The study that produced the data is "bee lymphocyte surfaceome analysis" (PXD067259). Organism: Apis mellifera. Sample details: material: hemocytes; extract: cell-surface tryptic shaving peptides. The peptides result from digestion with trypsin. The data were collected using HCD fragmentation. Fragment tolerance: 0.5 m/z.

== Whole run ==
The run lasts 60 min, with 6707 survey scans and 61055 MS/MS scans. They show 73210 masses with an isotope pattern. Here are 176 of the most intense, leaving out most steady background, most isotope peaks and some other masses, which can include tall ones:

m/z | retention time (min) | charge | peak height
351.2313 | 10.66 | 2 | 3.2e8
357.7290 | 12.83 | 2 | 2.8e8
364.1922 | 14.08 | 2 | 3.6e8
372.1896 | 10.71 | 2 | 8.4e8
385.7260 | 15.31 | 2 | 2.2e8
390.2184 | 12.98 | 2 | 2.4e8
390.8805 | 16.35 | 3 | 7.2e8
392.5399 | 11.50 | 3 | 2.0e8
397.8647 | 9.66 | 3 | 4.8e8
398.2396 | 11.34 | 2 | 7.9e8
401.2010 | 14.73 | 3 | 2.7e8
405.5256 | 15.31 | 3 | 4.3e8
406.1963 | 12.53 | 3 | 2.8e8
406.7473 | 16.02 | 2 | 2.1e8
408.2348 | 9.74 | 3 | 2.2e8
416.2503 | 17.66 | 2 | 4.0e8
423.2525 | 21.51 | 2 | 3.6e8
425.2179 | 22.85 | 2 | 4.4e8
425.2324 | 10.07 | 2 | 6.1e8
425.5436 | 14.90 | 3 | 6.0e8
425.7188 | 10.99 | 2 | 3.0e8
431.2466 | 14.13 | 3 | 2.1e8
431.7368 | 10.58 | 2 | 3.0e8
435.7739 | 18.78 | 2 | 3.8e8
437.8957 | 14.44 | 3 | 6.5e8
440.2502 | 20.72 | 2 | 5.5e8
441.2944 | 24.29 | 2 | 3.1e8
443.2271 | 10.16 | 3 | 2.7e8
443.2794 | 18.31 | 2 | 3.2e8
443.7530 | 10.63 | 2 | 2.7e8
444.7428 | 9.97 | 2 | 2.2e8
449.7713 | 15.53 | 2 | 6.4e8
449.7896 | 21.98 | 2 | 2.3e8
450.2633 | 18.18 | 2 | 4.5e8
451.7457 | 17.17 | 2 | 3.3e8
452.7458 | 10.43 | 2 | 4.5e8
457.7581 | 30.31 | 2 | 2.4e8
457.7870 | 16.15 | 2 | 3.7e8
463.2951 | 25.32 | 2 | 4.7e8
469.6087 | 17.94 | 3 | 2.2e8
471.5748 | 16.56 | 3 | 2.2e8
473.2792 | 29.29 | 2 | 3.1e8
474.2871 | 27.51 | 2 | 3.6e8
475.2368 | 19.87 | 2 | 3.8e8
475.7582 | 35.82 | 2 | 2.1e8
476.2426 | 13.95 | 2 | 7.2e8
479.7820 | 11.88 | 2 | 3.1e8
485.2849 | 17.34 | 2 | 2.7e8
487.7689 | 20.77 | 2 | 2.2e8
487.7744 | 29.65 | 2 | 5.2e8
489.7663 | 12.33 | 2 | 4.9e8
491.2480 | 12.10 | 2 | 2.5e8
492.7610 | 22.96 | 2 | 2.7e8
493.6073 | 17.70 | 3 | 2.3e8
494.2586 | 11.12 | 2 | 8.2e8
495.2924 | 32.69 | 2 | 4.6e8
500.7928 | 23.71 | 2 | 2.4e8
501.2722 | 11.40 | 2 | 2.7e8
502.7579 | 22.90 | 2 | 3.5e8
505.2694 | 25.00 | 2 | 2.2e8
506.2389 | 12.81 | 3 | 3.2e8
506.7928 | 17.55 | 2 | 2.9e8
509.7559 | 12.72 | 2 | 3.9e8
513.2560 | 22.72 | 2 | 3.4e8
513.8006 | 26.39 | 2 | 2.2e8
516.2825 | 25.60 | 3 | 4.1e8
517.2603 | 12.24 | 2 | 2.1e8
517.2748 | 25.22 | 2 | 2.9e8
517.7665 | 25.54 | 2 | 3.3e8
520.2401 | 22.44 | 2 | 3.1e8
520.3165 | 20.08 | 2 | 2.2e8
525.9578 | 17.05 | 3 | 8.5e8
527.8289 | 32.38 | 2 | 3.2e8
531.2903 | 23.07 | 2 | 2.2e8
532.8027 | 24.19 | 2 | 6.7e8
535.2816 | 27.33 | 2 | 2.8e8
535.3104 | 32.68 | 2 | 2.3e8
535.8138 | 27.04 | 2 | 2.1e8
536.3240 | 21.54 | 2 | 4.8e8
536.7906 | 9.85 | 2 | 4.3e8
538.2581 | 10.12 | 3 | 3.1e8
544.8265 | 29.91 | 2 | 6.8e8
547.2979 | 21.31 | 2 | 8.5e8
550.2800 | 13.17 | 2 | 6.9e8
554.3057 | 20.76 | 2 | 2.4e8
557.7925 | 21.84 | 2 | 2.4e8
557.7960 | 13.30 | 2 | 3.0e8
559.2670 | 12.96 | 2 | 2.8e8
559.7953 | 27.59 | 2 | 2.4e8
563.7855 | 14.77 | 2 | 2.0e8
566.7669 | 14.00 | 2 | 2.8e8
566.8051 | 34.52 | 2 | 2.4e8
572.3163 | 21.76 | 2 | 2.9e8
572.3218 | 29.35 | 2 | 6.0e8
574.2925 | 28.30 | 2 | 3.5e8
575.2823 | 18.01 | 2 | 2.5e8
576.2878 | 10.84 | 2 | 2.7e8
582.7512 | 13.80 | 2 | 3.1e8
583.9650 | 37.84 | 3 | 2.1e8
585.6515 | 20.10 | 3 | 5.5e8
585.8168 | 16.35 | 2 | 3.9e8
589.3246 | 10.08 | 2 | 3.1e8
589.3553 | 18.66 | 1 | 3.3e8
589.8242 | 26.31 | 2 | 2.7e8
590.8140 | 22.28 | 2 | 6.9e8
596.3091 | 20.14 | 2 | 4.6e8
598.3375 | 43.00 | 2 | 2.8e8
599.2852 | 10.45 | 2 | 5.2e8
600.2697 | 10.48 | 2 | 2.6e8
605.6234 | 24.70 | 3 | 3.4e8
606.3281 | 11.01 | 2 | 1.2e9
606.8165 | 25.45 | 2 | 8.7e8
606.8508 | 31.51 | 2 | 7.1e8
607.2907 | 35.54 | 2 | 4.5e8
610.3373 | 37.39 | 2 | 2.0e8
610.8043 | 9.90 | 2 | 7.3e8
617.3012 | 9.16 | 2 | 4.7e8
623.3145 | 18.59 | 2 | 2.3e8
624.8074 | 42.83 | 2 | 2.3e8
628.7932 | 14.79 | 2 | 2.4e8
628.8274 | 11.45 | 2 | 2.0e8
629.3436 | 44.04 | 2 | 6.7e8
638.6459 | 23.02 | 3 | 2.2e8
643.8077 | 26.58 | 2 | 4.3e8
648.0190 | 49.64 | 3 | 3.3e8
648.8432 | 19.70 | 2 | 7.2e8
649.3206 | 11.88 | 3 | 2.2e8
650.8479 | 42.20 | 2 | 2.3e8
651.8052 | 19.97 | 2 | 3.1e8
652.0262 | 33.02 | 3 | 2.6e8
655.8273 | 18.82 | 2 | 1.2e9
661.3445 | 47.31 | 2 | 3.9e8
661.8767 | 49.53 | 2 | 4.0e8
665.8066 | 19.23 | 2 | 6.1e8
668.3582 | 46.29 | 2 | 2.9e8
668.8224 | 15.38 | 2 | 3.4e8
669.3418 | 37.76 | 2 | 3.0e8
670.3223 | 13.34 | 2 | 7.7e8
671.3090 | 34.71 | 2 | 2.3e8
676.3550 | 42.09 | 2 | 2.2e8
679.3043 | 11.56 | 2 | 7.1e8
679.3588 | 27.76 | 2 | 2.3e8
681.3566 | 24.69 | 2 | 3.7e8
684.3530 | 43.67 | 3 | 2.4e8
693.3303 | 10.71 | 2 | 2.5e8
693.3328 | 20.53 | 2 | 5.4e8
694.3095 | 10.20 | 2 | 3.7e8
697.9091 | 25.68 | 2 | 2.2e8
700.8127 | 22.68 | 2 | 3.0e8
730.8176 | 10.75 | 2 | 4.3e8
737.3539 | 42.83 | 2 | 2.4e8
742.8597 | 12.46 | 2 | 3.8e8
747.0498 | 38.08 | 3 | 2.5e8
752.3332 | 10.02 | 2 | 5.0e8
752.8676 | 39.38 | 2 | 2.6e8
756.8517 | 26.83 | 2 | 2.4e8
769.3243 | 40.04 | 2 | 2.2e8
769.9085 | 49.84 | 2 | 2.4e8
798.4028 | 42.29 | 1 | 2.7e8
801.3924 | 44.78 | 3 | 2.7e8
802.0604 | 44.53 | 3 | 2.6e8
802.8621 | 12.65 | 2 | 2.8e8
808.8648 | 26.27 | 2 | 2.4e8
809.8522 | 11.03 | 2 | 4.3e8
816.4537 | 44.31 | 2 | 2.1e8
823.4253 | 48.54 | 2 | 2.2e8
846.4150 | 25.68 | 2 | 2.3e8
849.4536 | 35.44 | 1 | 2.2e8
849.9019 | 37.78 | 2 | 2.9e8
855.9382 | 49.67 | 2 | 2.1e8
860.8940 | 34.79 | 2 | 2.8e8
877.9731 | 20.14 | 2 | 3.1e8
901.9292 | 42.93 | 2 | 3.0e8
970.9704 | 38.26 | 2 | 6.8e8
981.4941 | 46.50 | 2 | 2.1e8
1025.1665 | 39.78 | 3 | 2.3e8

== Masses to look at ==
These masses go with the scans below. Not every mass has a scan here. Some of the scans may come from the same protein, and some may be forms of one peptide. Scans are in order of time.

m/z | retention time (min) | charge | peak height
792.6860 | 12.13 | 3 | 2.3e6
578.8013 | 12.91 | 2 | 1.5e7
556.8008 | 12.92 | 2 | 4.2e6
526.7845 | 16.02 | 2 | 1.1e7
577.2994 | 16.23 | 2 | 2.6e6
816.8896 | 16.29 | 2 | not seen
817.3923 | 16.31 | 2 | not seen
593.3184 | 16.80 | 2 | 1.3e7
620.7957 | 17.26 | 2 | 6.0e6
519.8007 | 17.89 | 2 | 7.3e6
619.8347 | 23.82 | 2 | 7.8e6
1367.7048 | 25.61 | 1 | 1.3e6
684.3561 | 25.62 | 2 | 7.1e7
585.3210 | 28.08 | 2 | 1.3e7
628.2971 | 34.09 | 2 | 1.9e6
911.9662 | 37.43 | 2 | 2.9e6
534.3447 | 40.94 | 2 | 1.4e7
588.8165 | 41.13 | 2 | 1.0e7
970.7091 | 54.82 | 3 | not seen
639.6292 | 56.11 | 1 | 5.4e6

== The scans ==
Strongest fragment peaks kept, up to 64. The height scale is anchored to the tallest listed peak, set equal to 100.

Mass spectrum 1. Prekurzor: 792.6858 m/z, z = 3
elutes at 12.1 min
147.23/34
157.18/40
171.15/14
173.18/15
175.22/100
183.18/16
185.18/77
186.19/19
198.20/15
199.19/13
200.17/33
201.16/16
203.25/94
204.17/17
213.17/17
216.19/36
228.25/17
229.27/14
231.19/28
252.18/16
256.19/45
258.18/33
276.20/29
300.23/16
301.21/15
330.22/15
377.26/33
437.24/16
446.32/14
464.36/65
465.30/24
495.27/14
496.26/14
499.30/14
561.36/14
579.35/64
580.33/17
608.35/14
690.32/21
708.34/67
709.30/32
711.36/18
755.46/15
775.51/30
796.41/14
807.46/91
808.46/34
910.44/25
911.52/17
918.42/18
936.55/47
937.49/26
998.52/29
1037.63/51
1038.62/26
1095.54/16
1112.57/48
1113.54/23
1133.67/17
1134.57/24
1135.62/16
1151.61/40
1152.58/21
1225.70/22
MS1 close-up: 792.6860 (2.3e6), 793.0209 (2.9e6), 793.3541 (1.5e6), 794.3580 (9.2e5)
Peptide call: TTAQSEHNENLNTEVEDSTEK
ID confidence: 99%
Also possible: -
From: Zinc finger MYM-type protein 3 (LOC552580, A0A7M7H3W4)
Annotation: 175.22 is a2, 203.25 is b2, 807.46 is y7, 185.18 is b2-H2O, 708.34 is y6, 464.36 is y4, 579.35 is y5, 1037.63 is y9, 1112.57 is b10, 936.55 is y8, 256.19 is b3-H2O, 1151.61 is y10, 147.23 is y1, 808.46 is y7 isotope, 377.26 is y3, 709.30 is y6 isotope, 998.52 is b9, 276.20 is y2, 1038.62 is y9 isotope, 937.49 is y8 isotope, 1134.57 is y10-NH3, 465.30 is y4 isotope, 1113.54 is b10 isotope, 1225.70 is b11, 1152.58 is y10 isotope, 690.32 is y12++ or y6-H2O, 580.33 is y5 isotope, 1095.54 is b10-NH3, 1135.62 is y10-NH3 isotope, 755.46 is b7, 446.32 is y4-H2O, 561.36 is y5-H2O

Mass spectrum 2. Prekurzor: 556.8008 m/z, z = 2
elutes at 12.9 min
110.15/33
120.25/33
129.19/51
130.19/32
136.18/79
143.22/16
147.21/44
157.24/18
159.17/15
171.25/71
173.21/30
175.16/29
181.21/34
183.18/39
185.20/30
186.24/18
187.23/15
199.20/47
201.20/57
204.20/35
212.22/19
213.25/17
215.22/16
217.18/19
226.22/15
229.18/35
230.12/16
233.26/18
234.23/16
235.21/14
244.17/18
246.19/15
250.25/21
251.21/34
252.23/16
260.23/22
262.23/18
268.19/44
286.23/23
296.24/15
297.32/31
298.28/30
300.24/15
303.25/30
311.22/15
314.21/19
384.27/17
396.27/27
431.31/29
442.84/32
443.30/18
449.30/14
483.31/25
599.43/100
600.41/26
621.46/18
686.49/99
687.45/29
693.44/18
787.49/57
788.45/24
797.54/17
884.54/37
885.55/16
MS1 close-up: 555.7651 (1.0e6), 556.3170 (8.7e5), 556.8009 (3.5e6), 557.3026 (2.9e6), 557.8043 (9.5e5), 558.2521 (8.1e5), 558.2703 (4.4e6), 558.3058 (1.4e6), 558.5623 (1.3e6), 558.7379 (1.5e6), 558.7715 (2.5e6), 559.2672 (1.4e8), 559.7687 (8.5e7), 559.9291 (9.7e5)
Peptide call: IDPTSPAGAVGK
ID confidence: 99%
Also possible: -
From: Pre-mRNA-splicing factor RBM22 (411538, A0A7M7R7Z1)
Annotation: 599.43 is y7, 686.49 is y8, 787.49 is y9, 201.20 is a2, 129.19 is y1-H2O, 147.21 is y1, 884.54 is y10, 204.20 is y2, 229.18 is b2, 442.84 is y10++, 303.25 is y3, 431.31 is y5, 687.45 is y8 isotope, 600.41 is y7 isotope, 788.45 is y9 isotope, 286.23 is y3-NH3, 885.55 is y10 isotope, 300.24 is y7++

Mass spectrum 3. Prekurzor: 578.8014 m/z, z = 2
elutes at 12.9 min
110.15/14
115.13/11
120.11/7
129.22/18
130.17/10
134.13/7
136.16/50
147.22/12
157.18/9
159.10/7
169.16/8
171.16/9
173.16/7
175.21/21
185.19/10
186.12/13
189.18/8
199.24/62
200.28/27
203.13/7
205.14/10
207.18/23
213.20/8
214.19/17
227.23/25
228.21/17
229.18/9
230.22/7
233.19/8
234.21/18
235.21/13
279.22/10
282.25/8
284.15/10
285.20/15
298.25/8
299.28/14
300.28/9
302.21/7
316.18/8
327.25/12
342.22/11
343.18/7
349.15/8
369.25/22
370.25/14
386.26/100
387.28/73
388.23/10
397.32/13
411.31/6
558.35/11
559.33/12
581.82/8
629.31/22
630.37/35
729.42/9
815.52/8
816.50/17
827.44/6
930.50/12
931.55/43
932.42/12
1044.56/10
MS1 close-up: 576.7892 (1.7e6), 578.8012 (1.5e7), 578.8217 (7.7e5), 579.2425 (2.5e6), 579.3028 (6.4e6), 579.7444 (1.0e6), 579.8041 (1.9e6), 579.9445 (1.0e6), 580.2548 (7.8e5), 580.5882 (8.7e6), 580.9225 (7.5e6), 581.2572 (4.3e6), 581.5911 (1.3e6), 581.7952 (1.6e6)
Peptide call: ILDSVAGDPNR
ID confidence: 99%
Also possible: -
From: Vesicle transport protein GOT1B (412806, A0A7M7R693)
Annotation: 386.26 is y3, 199.24 is a2, 227.23 is b2, 369.25 is y3-NH3, 629.31 is y6, 175.21 is y1, 930.50 is y9, 558.35 is y5, 342.22 is b3, 157.18 is y1-H2O, 815.52 is y8, 411.31 is b4-H2O

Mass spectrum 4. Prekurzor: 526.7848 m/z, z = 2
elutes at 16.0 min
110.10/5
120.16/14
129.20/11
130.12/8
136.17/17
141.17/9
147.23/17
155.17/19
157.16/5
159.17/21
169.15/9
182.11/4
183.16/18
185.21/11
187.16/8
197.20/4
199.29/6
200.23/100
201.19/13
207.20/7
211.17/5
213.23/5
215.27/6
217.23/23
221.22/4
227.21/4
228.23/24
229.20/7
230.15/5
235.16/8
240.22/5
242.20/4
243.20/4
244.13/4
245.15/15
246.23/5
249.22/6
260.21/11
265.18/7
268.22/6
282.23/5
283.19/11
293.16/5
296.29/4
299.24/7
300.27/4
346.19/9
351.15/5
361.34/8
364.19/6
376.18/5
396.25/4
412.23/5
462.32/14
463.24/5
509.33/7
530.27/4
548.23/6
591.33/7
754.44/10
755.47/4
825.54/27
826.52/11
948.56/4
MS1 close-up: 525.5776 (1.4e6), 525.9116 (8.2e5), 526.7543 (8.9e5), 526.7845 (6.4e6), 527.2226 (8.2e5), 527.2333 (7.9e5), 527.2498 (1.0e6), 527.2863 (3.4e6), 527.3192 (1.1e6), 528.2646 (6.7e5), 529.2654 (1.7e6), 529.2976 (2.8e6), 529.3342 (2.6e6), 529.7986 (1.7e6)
Peptide call: NIAYETTLK
ID confidence: 99%
Also possible: -
From: Probable enoyl-CoA hydratase, mitochondrial (409150, A0A7M7G0I9)
Annotation: 200.23 is a2, 825.54 is y7, 228.23 is b2, 136.17 is imm. Y, 147.23 is y1, 462.32 is y4 or b4, 826.52 is y7 isotope, 260.21 is y2, 129.20 is y1-H2O, 754.44 is y6, 361.34 is y3, 299.24 is b3, 282.23 is b3-NH3, 211.17 is b2-NH3, 243.20 is y2-NH3, 242.20 is y2-H2O, 755.47 is y6 isotope, 296.29 is y5++

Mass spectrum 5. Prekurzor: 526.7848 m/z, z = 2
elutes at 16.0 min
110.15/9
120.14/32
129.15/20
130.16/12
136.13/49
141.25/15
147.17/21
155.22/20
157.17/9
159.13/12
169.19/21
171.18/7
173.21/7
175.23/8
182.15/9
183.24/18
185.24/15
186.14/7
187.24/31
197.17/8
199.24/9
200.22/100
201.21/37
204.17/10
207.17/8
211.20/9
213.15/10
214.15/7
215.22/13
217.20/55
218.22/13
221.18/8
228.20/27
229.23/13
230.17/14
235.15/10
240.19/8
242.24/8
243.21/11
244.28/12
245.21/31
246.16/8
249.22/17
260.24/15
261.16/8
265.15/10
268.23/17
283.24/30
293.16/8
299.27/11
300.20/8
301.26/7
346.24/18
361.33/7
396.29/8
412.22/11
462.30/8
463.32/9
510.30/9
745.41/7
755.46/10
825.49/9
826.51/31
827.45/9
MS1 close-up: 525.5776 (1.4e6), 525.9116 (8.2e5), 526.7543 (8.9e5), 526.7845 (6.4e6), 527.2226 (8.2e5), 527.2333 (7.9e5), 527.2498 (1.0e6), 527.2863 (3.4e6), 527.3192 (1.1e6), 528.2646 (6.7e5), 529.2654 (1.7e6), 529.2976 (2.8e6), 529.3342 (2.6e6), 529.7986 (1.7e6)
Same precursor as scan 4 and at about the same time. The peaks in common include scan 4's b2, b3, y1, y2, y3 and y7.
Peptide call: NIAYETTLK
ID confidence: 99%
Also possible: -
From: Probable enoyl-CoA hydratase, mitochondrial (409150, A0A7M7G0I9)
Annotation: 200.22 is a2, 136.13 is imm. Y, 228.20 is b2, 147.17 is y1, 129.15 is y1-H2O, 260.24 is y2, 243.21 is y2-NH3, 299.27 is b3, 211.20 is b2-NH3, 825.49 is y7, 462.30 is y4 or b4, 242.24 is y2-H2O, 361.33 is y3

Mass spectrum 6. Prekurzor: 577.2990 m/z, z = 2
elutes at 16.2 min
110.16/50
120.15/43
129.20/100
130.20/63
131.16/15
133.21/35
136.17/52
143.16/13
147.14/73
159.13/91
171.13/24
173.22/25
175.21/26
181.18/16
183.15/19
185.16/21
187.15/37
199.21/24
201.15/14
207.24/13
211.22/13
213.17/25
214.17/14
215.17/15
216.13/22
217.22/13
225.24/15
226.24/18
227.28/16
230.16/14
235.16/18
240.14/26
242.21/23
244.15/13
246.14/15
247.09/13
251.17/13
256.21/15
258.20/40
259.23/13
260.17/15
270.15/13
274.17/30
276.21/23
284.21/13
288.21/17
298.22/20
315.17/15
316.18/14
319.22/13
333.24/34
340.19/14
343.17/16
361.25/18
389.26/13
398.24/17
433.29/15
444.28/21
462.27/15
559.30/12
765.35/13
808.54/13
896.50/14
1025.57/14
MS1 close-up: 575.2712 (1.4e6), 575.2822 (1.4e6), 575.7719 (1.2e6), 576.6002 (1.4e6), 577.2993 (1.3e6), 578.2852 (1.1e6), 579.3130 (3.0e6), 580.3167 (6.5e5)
Peptide call: KEGMTAFIEK
ID confidence: 99%
Also possible: -
From: Probable enoyl-CoA hydratase, mitochondrial (409150, A0A7M7G0I9)
Annotation: 129.20 is y1-H2O, 147.14 is y1, 120.15 is imm. F, 258.20 is b2, 274.17 is b5++, 240.14 is b2-H2O, 276.21 is y2, 298.22 is b3-NH3, 315.17 is b3, 1025.57 is y9, 896.50 is y8, 230.16 is a2, 389.26 is y3, 765.35 is b7

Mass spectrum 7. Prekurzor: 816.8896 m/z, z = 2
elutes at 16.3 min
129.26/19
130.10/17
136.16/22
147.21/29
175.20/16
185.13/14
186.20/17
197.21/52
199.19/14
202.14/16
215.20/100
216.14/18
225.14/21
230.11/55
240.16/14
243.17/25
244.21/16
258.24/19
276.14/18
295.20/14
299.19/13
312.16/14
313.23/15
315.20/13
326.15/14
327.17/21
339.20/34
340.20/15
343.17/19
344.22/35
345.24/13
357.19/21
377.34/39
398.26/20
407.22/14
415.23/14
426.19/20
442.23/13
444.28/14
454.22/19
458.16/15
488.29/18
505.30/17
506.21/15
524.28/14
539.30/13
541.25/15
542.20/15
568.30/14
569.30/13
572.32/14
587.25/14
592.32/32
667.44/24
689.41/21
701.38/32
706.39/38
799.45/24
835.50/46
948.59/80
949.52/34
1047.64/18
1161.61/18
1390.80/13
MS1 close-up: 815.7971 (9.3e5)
Peptide call: EINDNVLENSQTEK
ID confidence: 99%
Also possible: -
From: Zinc finger MYM-type protein 3 (LOC552580, A0A7M7H3W4)
Annotation: 215.20 is a2, 948.59 is y8, 835.50 is y7, 377.34 is y3, 706.39 is y6, 949.52 is y8 isotope, 339.20 is b3-H2O, 592.32 is y5, 147.21 is y1, 243.17 is b2, 667.44 is b6-H2O, 225.14 is b2-H2O, 689.41 is y6-NH3, 357.19 is b3, 129.26 is y1-H2O, 454.22 is b4-H2O, 258.24 is y2-H2O, 276.14 is y2, 1047.64 is y9, 488.29 is y4-NH3, 1161.61 is y10, 505.30 is y4, 524.28 is y9++, 568.30 is b5-H2O, 444.28 is a4, 1390.80 is y12

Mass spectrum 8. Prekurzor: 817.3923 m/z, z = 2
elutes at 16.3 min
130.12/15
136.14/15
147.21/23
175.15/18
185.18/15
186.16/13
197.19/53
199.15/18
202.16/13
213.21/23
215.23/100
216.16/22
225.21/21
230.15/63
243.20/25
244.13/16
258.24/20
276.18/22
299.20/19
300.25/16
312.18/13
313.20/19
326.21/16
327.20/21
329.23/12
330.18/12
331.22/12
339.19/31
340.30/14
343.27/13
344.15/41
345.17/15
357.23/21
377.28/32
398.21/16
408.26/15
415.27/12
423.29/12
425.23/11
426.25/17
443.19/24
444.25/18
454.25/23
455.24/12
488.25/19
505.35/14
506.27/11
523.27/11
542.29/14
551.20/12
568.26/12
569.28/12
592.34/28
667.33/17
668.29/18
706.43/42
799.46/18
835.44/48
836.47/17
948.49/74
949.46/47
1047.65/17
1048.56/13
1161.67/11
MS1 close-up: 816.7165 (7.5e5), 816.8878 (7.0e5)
Peptide call: EINDNVLENSQTEK at M+1
ID confidence: 99%
Also possible: -
From: Zinc finger MYM-type protein 3 (LOC552580, A0A7M7H3W4)
Annotation: 215.23 is a2, 948.49 is y8, 835.44 is y7, 949.46 is y8 isotope, 706.43 is y6, 377.28 is y3, 339.19 is b3-H2O, 592.34 is y5, 243.20 is b2, 147.21 is y1, 454.25 is b4-H2O, 276.18 is y2, 357.23 is b3, 225.21 is b2-H2O, 258.24 is y2-H2O, 488.25 is y4-NH3, 668.29 is b6-NH3, 667.33 is b6-H2O, 1047.65 is y9, 836.47 is y7 isotope, 130.12 is y1-NH3, 505.35 is y4, 1048.56 is y9 isotope, 569.28 is b5-NH3, 568.26 is b5-H2O, 329.23 is a3, 1161.67 is y10

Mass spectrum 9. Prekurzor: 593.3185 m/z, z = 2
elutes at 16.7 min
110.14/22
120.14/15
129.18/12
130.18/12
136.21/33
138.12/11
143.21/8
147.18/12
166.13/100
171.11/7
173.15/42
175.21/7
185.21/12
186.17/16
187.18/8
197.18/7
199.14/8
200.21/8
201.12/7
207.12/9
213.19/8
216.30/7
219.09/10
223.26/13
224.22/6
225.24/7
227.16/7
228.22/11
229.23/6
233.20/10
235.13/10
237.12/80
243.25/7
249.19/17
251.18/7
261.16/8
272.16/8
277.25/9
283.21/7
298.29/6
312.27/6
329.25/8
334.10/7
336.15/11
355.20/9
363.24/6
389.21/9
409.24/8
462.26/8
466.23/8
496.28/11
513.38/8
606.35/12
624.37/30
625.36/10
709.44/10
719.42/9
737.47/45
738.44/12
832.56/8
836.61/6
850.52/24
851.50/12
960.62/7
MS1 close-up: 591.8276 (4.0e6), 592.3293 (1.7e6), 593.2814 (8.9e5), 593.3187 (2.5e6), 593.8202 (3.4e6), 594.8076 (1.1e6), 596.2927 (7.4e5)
Peptide call: IASHSQLIVAM[Oxidation]
ID confidence: 99%
Also possible: -
From: Probable enoyl-CoA hydratase, mitochondrial (409150, A0A7M7G0I9)
Annotation: 166.13 is y1, 237.12 is y2, 737.47 is b7, 624.37 is b6, 850.52 is b8, 110.14 is imm. H, 185.21 is b2, 738.44 is b7 isotope, 606.35 is b6-H2O, 851.50 is b8 isotope, 336.15 is y3, 496.28 is b5, 625.36 is b6 isotope, 709.44 is a7, 219.09 is y2-H2O, 719.42 is b7-H2O, 832.56 is b8-H2O, 409.24 is b4, 272.16 is b3

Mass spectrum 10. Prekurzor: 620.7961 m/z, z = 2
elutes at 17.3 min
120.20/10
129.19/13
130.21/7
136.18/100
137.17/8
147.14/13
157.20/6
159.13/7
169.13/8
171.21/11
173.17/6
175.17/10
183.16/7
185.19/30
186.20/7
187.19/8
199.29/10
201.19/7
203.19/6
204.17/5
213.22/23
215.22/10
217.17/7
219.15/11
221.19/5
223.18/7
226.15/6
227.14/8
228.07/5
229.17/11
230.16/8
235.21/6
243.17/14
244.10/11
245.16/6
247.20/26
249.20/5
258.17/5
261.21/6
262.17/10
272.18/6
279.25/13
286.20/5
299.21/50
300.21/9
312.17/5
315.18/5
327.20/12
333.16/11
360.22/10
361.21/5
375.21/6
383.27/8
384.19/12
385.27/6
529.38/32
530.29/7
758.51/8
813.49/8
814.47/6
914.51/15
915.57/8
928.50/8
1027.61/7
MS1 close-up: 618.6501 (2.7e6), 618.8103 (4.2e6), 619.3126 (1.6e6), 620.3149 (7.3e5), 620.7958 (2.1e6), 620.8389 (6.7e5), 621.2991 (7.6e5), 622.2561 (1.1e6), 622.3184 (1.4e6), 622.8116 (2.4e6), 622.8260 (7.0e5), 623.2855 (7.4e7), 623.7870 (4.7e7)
Peptide call: YYGVNDPVADK
ID confidence: 99%
Also possible: -
From: Pre-mRNA-splicing factor RBM22 (411538, A0A7M7R7Z1)
Annotation: 299.21 is a2, 529.38 is y5, 914.51 is y9, 129.19 is y1-H2O, 147.14 is y1, 327.20 is b2, 384.19 is b3, 333.16 is y3, 262.17 is y2, 758.51 is y7, 915.57 is y9 isotope, 530.29 is y5 isotope, 315.18 is y3-H2O

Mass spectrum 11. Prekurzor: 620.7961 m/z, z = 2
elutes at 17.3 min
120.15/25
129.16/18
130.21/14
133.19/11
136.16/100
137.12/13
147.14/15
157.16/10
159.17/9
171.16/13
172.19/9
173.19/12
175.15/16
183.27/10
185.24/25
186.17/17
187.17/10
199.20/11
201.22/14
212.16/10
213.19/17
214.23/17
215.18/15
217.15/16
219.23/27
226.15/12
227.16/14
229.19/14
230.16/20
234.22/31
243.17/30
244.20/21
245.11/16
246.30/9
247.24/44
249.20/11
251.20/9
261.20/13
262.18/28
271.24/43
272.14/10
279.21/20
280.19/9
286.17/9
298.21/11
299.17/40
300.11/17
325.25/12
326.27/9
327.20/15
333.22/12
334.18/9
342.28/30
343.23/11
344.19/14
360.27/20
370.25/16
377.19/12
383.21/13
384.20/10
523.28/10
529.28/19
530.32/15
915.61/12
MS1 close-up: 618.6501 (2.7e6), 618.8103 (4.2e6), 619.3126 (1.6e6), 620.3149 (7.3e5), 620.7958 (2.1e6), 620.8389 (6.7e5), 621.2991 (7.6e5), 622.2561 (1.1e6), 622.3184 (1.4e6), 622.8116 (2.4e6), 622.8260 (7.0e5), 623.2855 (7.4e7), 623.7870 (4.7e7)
Same precursor as scan 10 and at about the same time. Shared peaks include that scan's b2, y1, y2, y3 and y5.
Peptide call: YYGVNDPVADK
ID confidence: 99%
Also possible: -
From: Pre-mRNA-splicing factor RBM22 (411538, A0A7M7R7Z1)
Annotation: 299.17 is a2, 262.18 is y2, 529.28 is y5, 129.16 is y1-H2O, 147.14 is y1, 327.20 is b2, 333.22 is y3

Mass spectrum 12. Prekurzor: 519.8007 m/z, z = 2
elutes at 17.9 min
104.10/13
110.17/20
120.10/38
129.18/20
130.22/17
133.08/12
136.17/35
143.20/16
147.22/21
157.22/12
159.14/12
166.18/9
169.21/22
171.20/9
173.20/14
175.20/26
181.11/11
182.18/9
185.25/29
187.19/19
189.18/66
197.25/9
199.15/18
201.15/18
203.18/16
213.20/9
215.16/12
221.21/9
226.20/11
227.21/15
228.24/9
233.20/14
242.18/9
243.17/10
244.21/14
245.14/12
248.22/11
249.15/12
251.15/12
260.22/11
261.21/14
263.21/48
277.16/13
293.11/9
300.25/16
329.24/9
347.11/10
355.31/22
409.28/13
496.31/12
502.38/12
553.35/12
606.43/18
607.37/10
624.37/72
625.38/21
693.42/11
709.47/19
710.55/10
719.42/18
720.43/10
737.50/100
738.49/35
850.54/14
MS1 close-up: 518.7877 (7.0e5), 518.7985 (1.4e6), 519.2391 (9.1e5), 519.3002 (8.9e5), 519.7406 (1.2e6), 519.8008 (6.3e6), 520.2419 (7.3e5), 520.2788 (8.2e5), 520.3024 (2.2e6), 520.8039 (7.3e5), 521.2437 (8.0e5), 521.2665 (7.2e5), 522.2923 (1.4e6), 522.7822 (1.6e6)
Relative to scan 9, the neutral mass is about 147.04 Da lighter. The peaks in common include scan 9's b2, b4, b5, b6, b7 and b8. Moved by the same mass: scan 9's y3 to 189.18 (y2 here).
Peptide call: IASHSQLIVA
ID confidence: 99%
Also possible: -
From: Probable enoyl-CoA hydratase, mitochondrial (409150, A0A7M7G0I9)
Annotation: 737.50 is b7, 624.37 is b6, 189.18 is y2, 738.49 is b7 isotope, 185.25 is b2, 625.38 is b6 isotope, 110.17 is imm. H, 719.42 is b7-H2O, 606.43 is b6-H2O, 850.54 is b8, 244.21 is a3, 409.28 is b4, 496.31 is b5, 157.22 is a2, 171.20 is y2-H2O

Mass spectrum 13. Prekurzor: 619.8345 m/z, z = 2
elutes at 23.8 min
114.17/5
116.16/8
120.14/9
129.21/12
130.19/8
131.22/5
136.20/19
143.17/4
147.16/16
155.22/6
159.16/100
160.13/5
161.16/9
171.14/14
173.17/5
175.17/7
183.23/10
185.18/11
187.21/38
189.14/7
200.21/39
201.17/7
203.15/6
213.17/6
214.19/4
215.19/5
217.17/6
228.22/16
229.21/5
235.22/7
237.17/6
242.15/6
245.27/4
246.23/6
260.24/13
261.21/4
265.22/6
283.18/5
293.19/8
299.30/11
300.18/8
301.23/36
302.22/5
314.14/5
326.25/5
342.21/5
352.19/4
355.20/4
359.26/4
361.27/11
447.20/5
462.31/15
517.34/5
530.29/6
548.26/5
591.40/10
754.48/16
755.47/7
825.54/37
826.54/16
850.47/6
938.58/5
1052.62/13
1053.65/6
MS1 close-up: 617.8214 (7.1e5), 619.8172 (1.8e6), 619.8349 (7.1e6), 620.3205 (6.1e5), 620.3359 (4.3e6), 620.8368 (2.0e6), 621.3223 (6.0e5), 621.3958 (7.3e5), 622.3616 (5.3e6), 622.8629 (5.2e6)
Relative to scan 4, the neutral mass is about 186.10 Da heavier. Recurring here: that scan's y1, y2, y3, y6 and y7.
Peptide call: SVNIAYETTLK
ID confidence: 99%
Also possible: -
From: Probable enoyl-CoA hydratase, mitochondrial (409150, A0A7M7G0I9)
Annotation: 159.16 is a2, 187.21 is b2, 825.54 is y7, 301.23 is b3, 136.20 is imm. Y, 147.16 is y1, 826.54 is y7 isotope, 754.48 is y6, 462.31 is y4, 260.24 is y2, 1052.62 is y9, 129.21 is y1-H2O, 361.27 is y3, 591.40 is y5, 755.47 is y6 isotope, 1053.65 is y9 isotope, 850.47 is a8, 242.15 is y2-H2O, 938.58 is y8, 283.18 is b3-H2O

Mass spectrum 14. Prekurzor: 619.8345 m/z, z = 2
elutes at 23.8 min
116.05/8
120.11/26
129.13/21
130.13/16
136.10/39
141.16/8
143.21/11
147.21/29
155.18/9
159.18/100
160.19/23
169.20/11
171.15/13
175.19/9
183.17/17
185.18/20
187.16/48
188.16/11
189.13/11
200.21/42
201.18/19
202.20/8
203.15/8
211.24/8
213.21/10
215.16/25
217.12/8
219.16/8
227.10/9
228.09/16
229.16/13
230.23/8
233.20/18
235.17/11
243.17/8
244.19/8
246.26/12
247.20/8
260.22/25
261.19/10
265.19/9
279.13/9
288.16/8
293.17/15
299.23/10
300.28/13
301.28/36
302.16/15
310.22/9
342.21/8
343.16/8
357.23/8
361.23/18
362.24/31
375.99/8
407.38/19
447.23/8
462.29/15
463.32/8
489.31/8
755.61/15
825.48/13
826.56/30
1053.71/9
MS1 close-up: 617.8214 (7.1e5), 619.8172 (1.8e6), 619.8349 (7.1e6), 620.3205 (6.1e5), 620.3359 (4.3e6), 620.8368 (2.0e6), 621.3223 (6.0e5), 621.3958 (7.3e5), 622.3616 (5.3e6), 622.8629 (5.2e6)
The same precursor as scan 13 and at about the same time. The peaks in common include scan 13's b2, b3, y1, y2, y3, y4 and y7.
Peptide call: SVNIAYETTLK
ID confidence: 99%
Also possible: -
From: Probable enoyl-CoA hydratase, mitochondrial (409150, A0A7M7G0I9)
Annotation: 159.18 is a2, 187.16 is b2, 136.10 is imm. Y, 301.28 is b3, 147.21 is y1, 260.22 is y2, 129.13 is y1-H2O, 361.23 is y3, 462.29 is y4, 825.48 is y7, 169.20 is b2-H2O, 243.17 is y2-NH3

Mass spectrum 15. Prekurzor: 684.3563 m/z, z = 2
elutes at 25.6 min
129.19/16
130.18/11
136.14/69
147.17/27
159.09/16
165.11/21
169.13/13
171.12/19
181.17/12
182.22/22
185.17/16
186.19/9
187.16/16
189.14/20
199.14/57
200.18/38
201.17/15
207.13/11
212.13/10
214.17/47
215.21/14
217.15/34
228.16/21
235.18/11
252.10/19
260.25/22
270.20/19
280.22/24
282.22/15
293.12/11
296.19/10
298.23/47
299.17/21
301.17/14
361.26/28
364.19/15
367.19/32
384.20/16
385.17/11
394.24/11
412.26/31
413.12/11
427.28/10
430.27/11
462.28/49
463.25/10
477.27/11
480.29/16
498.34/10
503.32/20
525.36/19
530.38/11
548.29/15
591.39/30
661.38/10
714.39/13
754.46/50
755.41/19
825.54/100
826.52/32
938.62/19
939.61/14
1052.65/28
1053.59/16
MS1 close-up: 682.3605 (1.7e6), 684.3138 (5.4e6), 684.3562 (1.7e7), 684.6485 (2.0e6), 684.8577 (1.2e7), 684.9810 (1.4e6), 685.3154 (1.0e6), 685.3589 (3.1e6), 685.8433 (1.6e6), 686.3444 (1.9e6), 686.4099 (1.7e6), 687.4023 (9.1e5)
Relative to scan 13, this peptide measures about 129.04 Da heavier. Recurring here: that scan's y2, y3, y4, y5, y6, y7, y8 and y9. Shifted by that mass: scan 13's b3 to 430.27 (b4 here).
Peptide call: ESVNIAYETTLK
ID confidence: 99%
Also possible: -
From: Probable enoyl-CoA hydratase, mitochondrial (409150, A0A7M7G0I9)
Annotation: 825.54 is y7, 136.14 is imm. Y, 199.14 is b2-H2O, 754.46 is y6, 462.28 is y4, 298.23 is b3-H2O, 217.15 is b2, 826.52 is y7 isotope, 412.26 is b4-H2O, 591.39 is y5, 361.26 is y3, 1052.65 is y9, 147.17 is y1, 260.25 is y2, 189.14 is a2, 755.41 is y6 isotope, 938.62 is y8, 525.36 is b5-H2O, 1053.59 is y9 isotope, 129.19 is y1-H2O, 939.61 is y8 isotope, 430.27 is b4, 463.25 is y4 isotope

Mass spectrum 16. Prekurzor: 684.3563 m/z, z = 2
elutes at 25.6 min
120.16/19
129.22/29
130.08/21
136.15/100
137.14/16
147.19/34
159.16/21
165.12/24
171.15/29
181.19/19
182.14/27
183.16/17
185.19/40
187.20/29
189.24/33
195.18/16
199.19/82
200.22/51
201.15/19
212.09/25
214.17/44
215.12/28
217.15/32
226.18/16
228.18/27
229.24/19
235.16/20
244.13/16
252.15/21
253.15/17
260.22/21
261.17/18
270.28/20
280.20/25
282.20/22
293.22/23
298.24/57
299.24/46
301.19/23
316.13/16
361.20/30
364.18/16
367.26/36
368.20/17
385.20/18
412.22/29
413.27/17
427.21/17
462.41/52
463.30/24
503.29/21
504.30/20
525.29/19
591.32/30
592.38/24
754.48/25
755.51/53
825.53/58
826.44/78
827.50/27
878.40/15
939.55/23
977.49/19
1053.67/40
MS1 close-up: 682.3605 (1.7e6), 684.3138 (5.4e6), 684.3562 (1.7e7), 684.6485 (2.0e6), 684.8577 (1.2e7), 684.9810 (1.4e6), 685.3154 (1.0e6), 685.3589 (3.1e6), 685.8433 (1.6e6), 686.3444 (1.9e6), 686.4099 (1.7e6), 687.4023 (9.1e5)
The same precursor as scan 15 and at about the same time. Recurring here: that scan's b2, y1, y2, y3, y4, y5, y6 and y7.
Peptide call: ESVNIAYETTLK
ID confidence: 99%
Also possible: -
From: Probable enoyl-CoA hydratase, mitochondrial (409150, A0A7M7G0I9)
Annotation: 136.15 is imm. Y, 199.19 is b2-H2O, 825.53 is y7, 298.24 is b3-H2O, 462.41 is y4, 147.19 is y1, 189.24 is a2, 217.15 is b2, 361.20 is y3, 591.32 is y5, 129.22 is y1-H2O, 412.22 is b4-H2O, 754.48 is y6, 260.22 is y2, 525.29 is b5-H2O, 316.13 is b3

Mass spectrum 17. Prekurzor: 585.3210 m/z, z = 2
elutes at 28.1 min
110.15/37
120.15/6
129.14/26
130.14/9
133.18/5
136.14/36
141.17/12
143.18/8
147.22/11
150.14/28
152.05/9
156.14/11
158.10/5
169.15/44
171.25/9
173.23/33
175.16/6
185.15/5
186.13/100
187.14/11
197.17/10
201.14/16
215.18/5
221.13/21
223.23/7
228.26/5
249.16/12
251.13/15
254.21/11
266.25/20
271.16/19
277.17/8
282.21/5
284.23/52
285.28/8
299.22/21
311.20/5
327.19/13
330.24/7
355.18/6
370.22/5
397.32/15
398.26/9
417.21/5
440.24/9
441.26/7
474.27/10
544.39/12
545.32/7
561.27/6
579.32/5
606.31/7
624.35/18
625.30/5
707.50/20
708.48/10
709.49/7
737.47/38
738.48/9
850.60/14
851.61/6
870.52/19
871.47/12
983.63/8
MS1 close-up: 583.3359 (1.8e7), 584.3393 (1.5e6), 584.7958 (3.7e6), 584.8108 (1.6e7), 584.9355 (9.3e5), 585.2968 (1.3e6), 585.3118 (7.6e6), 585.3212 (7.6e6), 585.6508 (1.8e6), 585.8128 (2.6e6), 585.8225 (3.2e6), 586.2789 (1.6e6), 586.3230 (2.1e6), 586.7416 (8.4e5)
Compared with scan 9, this peptide measures about 15.99 Da lighter. Shared peaks include scan 9's b2, b6, b7 and b8. Shifted by that mass: that scan's y1 to 150.14, y2 to 221.13.
Peptide call: IASHSQLIVAM
ID confidence: 99%
Also possible: -
From: Probable enoyl-CoA hydratase, mitochondrial (409150, A0A7M7G0I9)
Annotation: 737.47 is b7, 110.15 is imm. H, 150.14 is y1, 221.13 is y2, 624.35 is b6, 850.60 is b8, 254.21 is b3-H2O, 738.48 is b7 isotope, 606.31 is b6-H2O, 851.61 is b8 isotope, 185.15 is b2, 625.30 is b6 isotope

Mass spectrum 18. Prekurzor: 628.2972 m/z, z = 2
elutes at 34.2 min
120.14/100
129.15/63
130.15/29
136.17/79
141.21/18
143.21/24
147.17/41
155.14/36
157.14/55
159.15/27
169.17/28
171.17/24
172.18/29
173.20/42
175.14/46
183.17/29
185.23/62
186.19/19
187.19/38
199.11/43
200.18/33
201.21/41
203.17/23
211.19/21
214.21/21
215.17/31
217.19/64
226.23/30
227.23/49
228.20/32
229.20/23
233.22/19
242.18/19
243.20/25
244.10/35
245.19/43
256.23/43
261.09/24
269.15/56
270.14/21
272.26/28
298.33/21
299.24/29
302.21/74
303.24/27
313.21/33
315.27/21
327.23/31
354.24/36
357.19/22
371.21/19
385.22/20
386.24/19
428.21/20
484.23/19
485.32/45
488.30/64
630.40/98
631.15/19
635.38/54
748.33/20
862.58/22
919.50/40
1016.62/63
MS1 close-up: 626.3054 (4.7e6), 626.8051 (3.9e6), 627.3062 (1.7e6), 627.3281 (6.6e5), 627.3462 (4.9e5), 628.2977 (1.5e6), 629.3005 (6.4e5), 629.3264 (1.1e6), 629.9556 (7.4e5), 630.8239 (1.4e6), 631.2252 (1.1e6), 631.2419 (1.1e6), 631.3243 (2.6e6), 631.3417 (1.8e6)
Peptide call: none found

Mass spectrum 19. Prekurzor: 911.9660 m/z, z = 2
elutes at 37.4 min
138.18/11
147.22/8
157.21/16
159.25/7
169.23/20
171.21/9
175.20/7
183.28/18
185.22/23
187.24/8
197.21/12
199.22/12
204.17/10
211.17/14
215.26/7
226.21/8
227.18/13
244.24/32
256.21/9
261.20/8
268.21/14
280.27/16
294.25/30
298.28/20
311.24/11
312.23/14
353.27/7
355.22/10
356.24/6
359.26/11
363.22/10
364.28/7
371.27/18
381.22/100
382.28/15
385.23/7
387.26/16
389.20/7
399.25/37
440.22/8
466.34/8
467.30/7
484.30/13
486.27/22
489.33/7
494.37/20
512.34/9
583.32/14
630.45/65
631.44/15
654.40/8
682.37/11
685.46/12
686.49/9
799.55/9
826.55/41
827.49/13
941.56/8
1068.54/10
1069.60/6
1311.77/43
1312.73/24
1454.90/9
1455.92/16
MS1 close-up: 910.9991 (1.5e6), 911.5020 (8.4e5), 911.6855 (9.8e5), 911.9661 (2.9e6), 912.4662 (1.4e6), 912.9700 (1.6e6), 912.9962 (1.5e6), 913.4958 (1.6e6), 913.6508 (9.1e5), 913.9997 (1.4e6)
Peptide call: SPITIPTGDDPVPTGMPK
ID confidence: 99%
Also possible: -
From: Zinc finger MYM-type protein 3 (LOC552580, A0A7M7H3W4)
Annotation: 381.22 is b4-H2O, 630.45 is y6, 1311.77 is y13, 826.55 is y8, 399.25 is b4, 244.24 is y2, 1312.73 is y13 isotope, 185.22 is b2, 298.28 is b3, 494.37 is b5-H2O, 371.27 is a4, 157.21 is a2, 280.27 is b3-H2O, 631.44 is y6 isotope, 382.28 is b4-H2O isotope, 227.18 is y2-NH3, 827.49 is y8 isotope, 512.34 is b5, 147.22 is y1, 226.21 is y2-H2O, 941.56 is y9

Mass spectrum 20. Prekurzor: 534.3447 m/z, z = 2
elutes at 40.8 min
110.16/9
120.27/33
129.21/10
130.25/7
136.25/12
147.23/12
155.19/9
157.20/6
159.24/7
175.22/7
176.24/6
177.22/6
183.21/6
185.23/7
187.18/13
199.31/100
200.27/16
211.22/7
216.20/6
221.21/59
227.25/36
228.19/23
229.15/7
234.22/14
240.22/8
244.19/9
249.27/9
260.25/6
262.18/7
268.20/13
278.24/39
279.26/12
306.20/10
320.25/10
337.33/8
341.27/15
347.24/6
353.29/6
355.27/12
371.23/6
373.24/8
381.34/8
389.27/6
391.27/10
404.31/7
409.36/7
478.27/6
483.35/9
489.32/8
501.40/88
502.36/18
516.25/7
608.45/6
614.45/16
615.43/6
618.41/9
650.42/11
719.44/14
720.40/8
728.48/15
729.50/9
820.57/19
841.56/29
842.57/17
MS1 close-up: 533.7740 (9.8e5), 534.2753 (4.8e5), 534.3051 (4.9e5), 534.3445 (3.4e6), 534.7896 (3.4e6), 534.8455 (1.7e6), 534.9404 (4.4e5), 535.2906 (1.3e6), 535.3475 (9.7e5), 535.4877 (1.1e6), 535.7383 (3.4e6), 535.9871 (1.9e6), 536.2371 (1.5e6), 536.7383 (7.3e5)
Peptide call: IILNLPGISK
ID confidence: 99%
Also possible: -
From: Vesicle transport protein GOT1B (412806, A0A7M7R693)
Annotation: 199.31 is a2, 501.40 is y5, 227.25 is b2, 841.56 is y8, 502.36 is y5 isotope, 842.57 is y8 isotope, 614.45 is y6, 728.48 is y7, 234.22 is y2, 147.23 is y1, 129.21 is y1-H2O, 729.50 is y7 isotope, 483.35 is y5-H2O, 404.31 is y4, 216.20 is y2-H2O, 615.43 is y6 isotope, 347.24 is y3

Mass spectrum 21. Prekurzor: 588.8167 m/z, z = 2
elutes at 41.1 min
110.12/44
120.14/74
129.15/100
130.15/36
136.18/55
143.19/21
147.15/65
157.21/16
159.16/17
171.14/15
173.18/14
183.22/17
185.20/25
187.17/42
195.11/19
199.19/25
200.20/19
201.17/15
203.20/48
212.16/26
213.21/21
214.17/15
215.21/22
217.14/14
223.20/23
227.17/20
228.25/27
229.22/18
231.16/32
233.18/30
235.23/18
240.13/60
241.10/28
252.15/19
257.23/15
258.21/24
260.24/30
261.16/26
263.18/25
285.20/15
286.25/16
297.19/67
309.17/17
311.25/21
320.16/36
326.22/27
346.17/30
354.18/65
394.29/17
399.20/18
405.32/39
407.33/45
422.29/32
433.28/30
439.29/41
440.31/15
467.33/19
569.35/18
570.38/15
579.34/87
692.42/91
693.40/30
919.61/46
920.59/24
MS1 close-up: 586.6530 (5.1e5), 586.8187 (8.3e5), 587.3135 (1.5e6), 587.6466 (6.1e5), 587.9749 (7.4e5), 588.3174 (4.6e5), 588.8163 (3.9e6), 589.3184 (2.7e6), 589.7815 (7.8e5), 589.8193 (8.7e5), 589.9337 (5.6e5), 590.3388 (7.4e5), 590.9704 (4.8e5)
Peptide call: EQGGILGDFIK
ID confidence: 99%
Also possible: -
From: Glutathione peroxidase (Gtpx1, A0A7M7H4M0)
Annotation: 129.15 is y1-H2O, 692.42 is y6, 579.34 is y5, 120.14 is imm. F, 297.19 is b3-H2O, 147.15 is y1, 354.18 is b4-H2O, 240.13 is b2-H2O, 919.61 is y9, 407.33 is y3, 260.24 is y2, 693.40 is y6 isotope, 920.59 is y9 isotope, 258.21 is b2, 467.33 is b5-H2O

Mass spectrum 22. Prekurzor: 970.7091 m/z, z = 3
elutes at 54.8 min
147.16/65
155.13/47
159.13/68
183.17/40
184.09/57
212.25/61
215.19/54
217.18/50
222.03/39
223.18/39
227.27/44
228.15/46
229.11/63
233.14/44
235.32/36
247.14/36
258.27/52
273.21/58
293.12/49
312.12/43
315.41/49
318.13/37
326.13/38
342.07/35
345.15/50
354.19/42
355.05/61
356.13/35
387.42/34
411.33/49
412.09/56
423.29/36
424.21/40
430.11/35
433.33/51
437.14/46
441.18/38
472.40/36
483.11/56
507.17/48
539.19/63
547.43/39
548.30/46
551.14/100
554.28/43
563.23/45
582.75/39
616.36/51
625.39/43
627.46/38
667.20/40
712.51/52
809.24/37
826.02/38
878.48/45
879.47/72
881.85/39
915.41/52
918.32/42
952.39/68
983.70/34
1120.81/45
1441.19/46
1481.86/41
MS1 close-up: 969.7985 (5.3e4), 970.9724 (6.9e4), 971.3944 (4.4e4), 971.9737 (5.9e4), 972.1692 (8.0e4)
Peptide call: unknown

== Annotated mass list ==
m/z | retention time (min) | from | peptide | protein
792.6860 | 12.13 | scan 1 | TTAQSEHNENLNTEVEDSTEK | Zinc finger MYM-type protein 3 (A0A7M7H3W4)
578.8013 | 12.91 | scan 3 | ILDSVAGDPNR | Vesicle transport protein GOT1B (A0A7M7R693)
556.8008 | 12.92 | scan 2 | IDPTSPAGAVGK | Pre-mRNA-splicing factor RBM22 (A0A7M7R7Z1)
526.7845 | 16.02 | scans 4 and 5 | NIAYETTLK | Probable enoyl-CoA hydratase, mitochondrial (A0A7M7G0I9)
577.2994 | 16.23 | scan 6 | KEGMTAFIEK | Probable enoyl-CoA hydratase, mitochondrial (A0A7M7G0I9)
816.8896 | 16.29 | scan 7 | EINDNVLENSQTEK | Zinc finger MYM-type protein 3 (A0A7M7H3W4)
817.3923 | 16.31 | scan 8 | EINDNVLENSQTEK at M+1 | Zinc finger MYM-type protein 3 (A0A7M7H3W4)
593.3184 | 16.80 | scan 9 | IASHSQLIVAM[Oxidation] | Probable enoyl-CoA hydratase, mitochondrial (A0A7M7G0I9)
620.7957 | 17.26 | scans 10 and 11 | YYGVNDPVADK | Pre-mRNA-splicing factor RBM22 (A0A7M7R7Z1)
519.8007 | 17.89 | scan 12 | IASHSQLIVA | Probable enoyl-CoA hydratase, mitochondrial (A0A7M7G0I9)
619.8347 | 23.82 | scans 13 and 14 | SVNIAYETTLK | Probable enoyl-CoA hydratase, mitochondrial (A0A7M7G0I9)
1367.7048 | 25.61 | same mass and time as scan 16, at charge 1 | ESVNIAYETTLK | Probable enoyl-CoA hydratase, mitochondrial (A0A7M7G0I9)
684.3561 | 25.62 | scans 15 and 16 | ESVNIAYETTLK | Probable enoyl-CoA hydratase, mitochondrial (A0A7M7G0I9)
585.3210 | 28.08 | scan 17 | IASHSQLIVAM | Probable enoyl-CoA hydratase, mitochondrial (A0A7M7G0I9)
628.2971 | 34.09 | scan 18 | unknown | -
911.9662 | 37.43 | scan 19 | SPITIPTGDDPVPTGMPK | Zinc finger MYM-type protein 3 (A0A7M7H3W4)
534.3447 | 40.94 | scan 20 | IILNLPGISK | Vesicle transport protein GOT1B (A0A7M7R693)
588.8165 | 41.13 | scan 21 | EQGGILGDFIK | Gtpx1
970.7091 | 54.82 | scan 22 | unknown | -
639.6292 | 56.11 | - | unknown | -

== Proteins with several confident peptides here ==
- Scans 1, 7, 8 and 19: 3 peptides of Zinc finger MYM-type protein 3 (LOC552580, A0A7M7H3W4). These scans cover residues 209-222, 363-383 and 888-905 of its 1552 residues.
- Scans 2, 10 and 11: 2 peptides of Pre-mRNA-splicing factor RBM22 (411538, A0A7M7R7Z1). These scans cover residues 128-139 and 202-212 of its 411 residues.
- Scans 3 and 20: 2 peptides of Vesicle transport protein GOT1B (412806, A0A7M7R693). These scans cover residues 117-137 of its 140 residues.
- Scans 4, 5, 6, 9, 12, 13, 14, 15, 16 and 17: 6 peptides of Probable enoyl-CoA hydratase, mitochondrial (409150, A0A7M7G0I9). These scans cover residues 234-244, 247-258 and 278-287 of its 295 residues.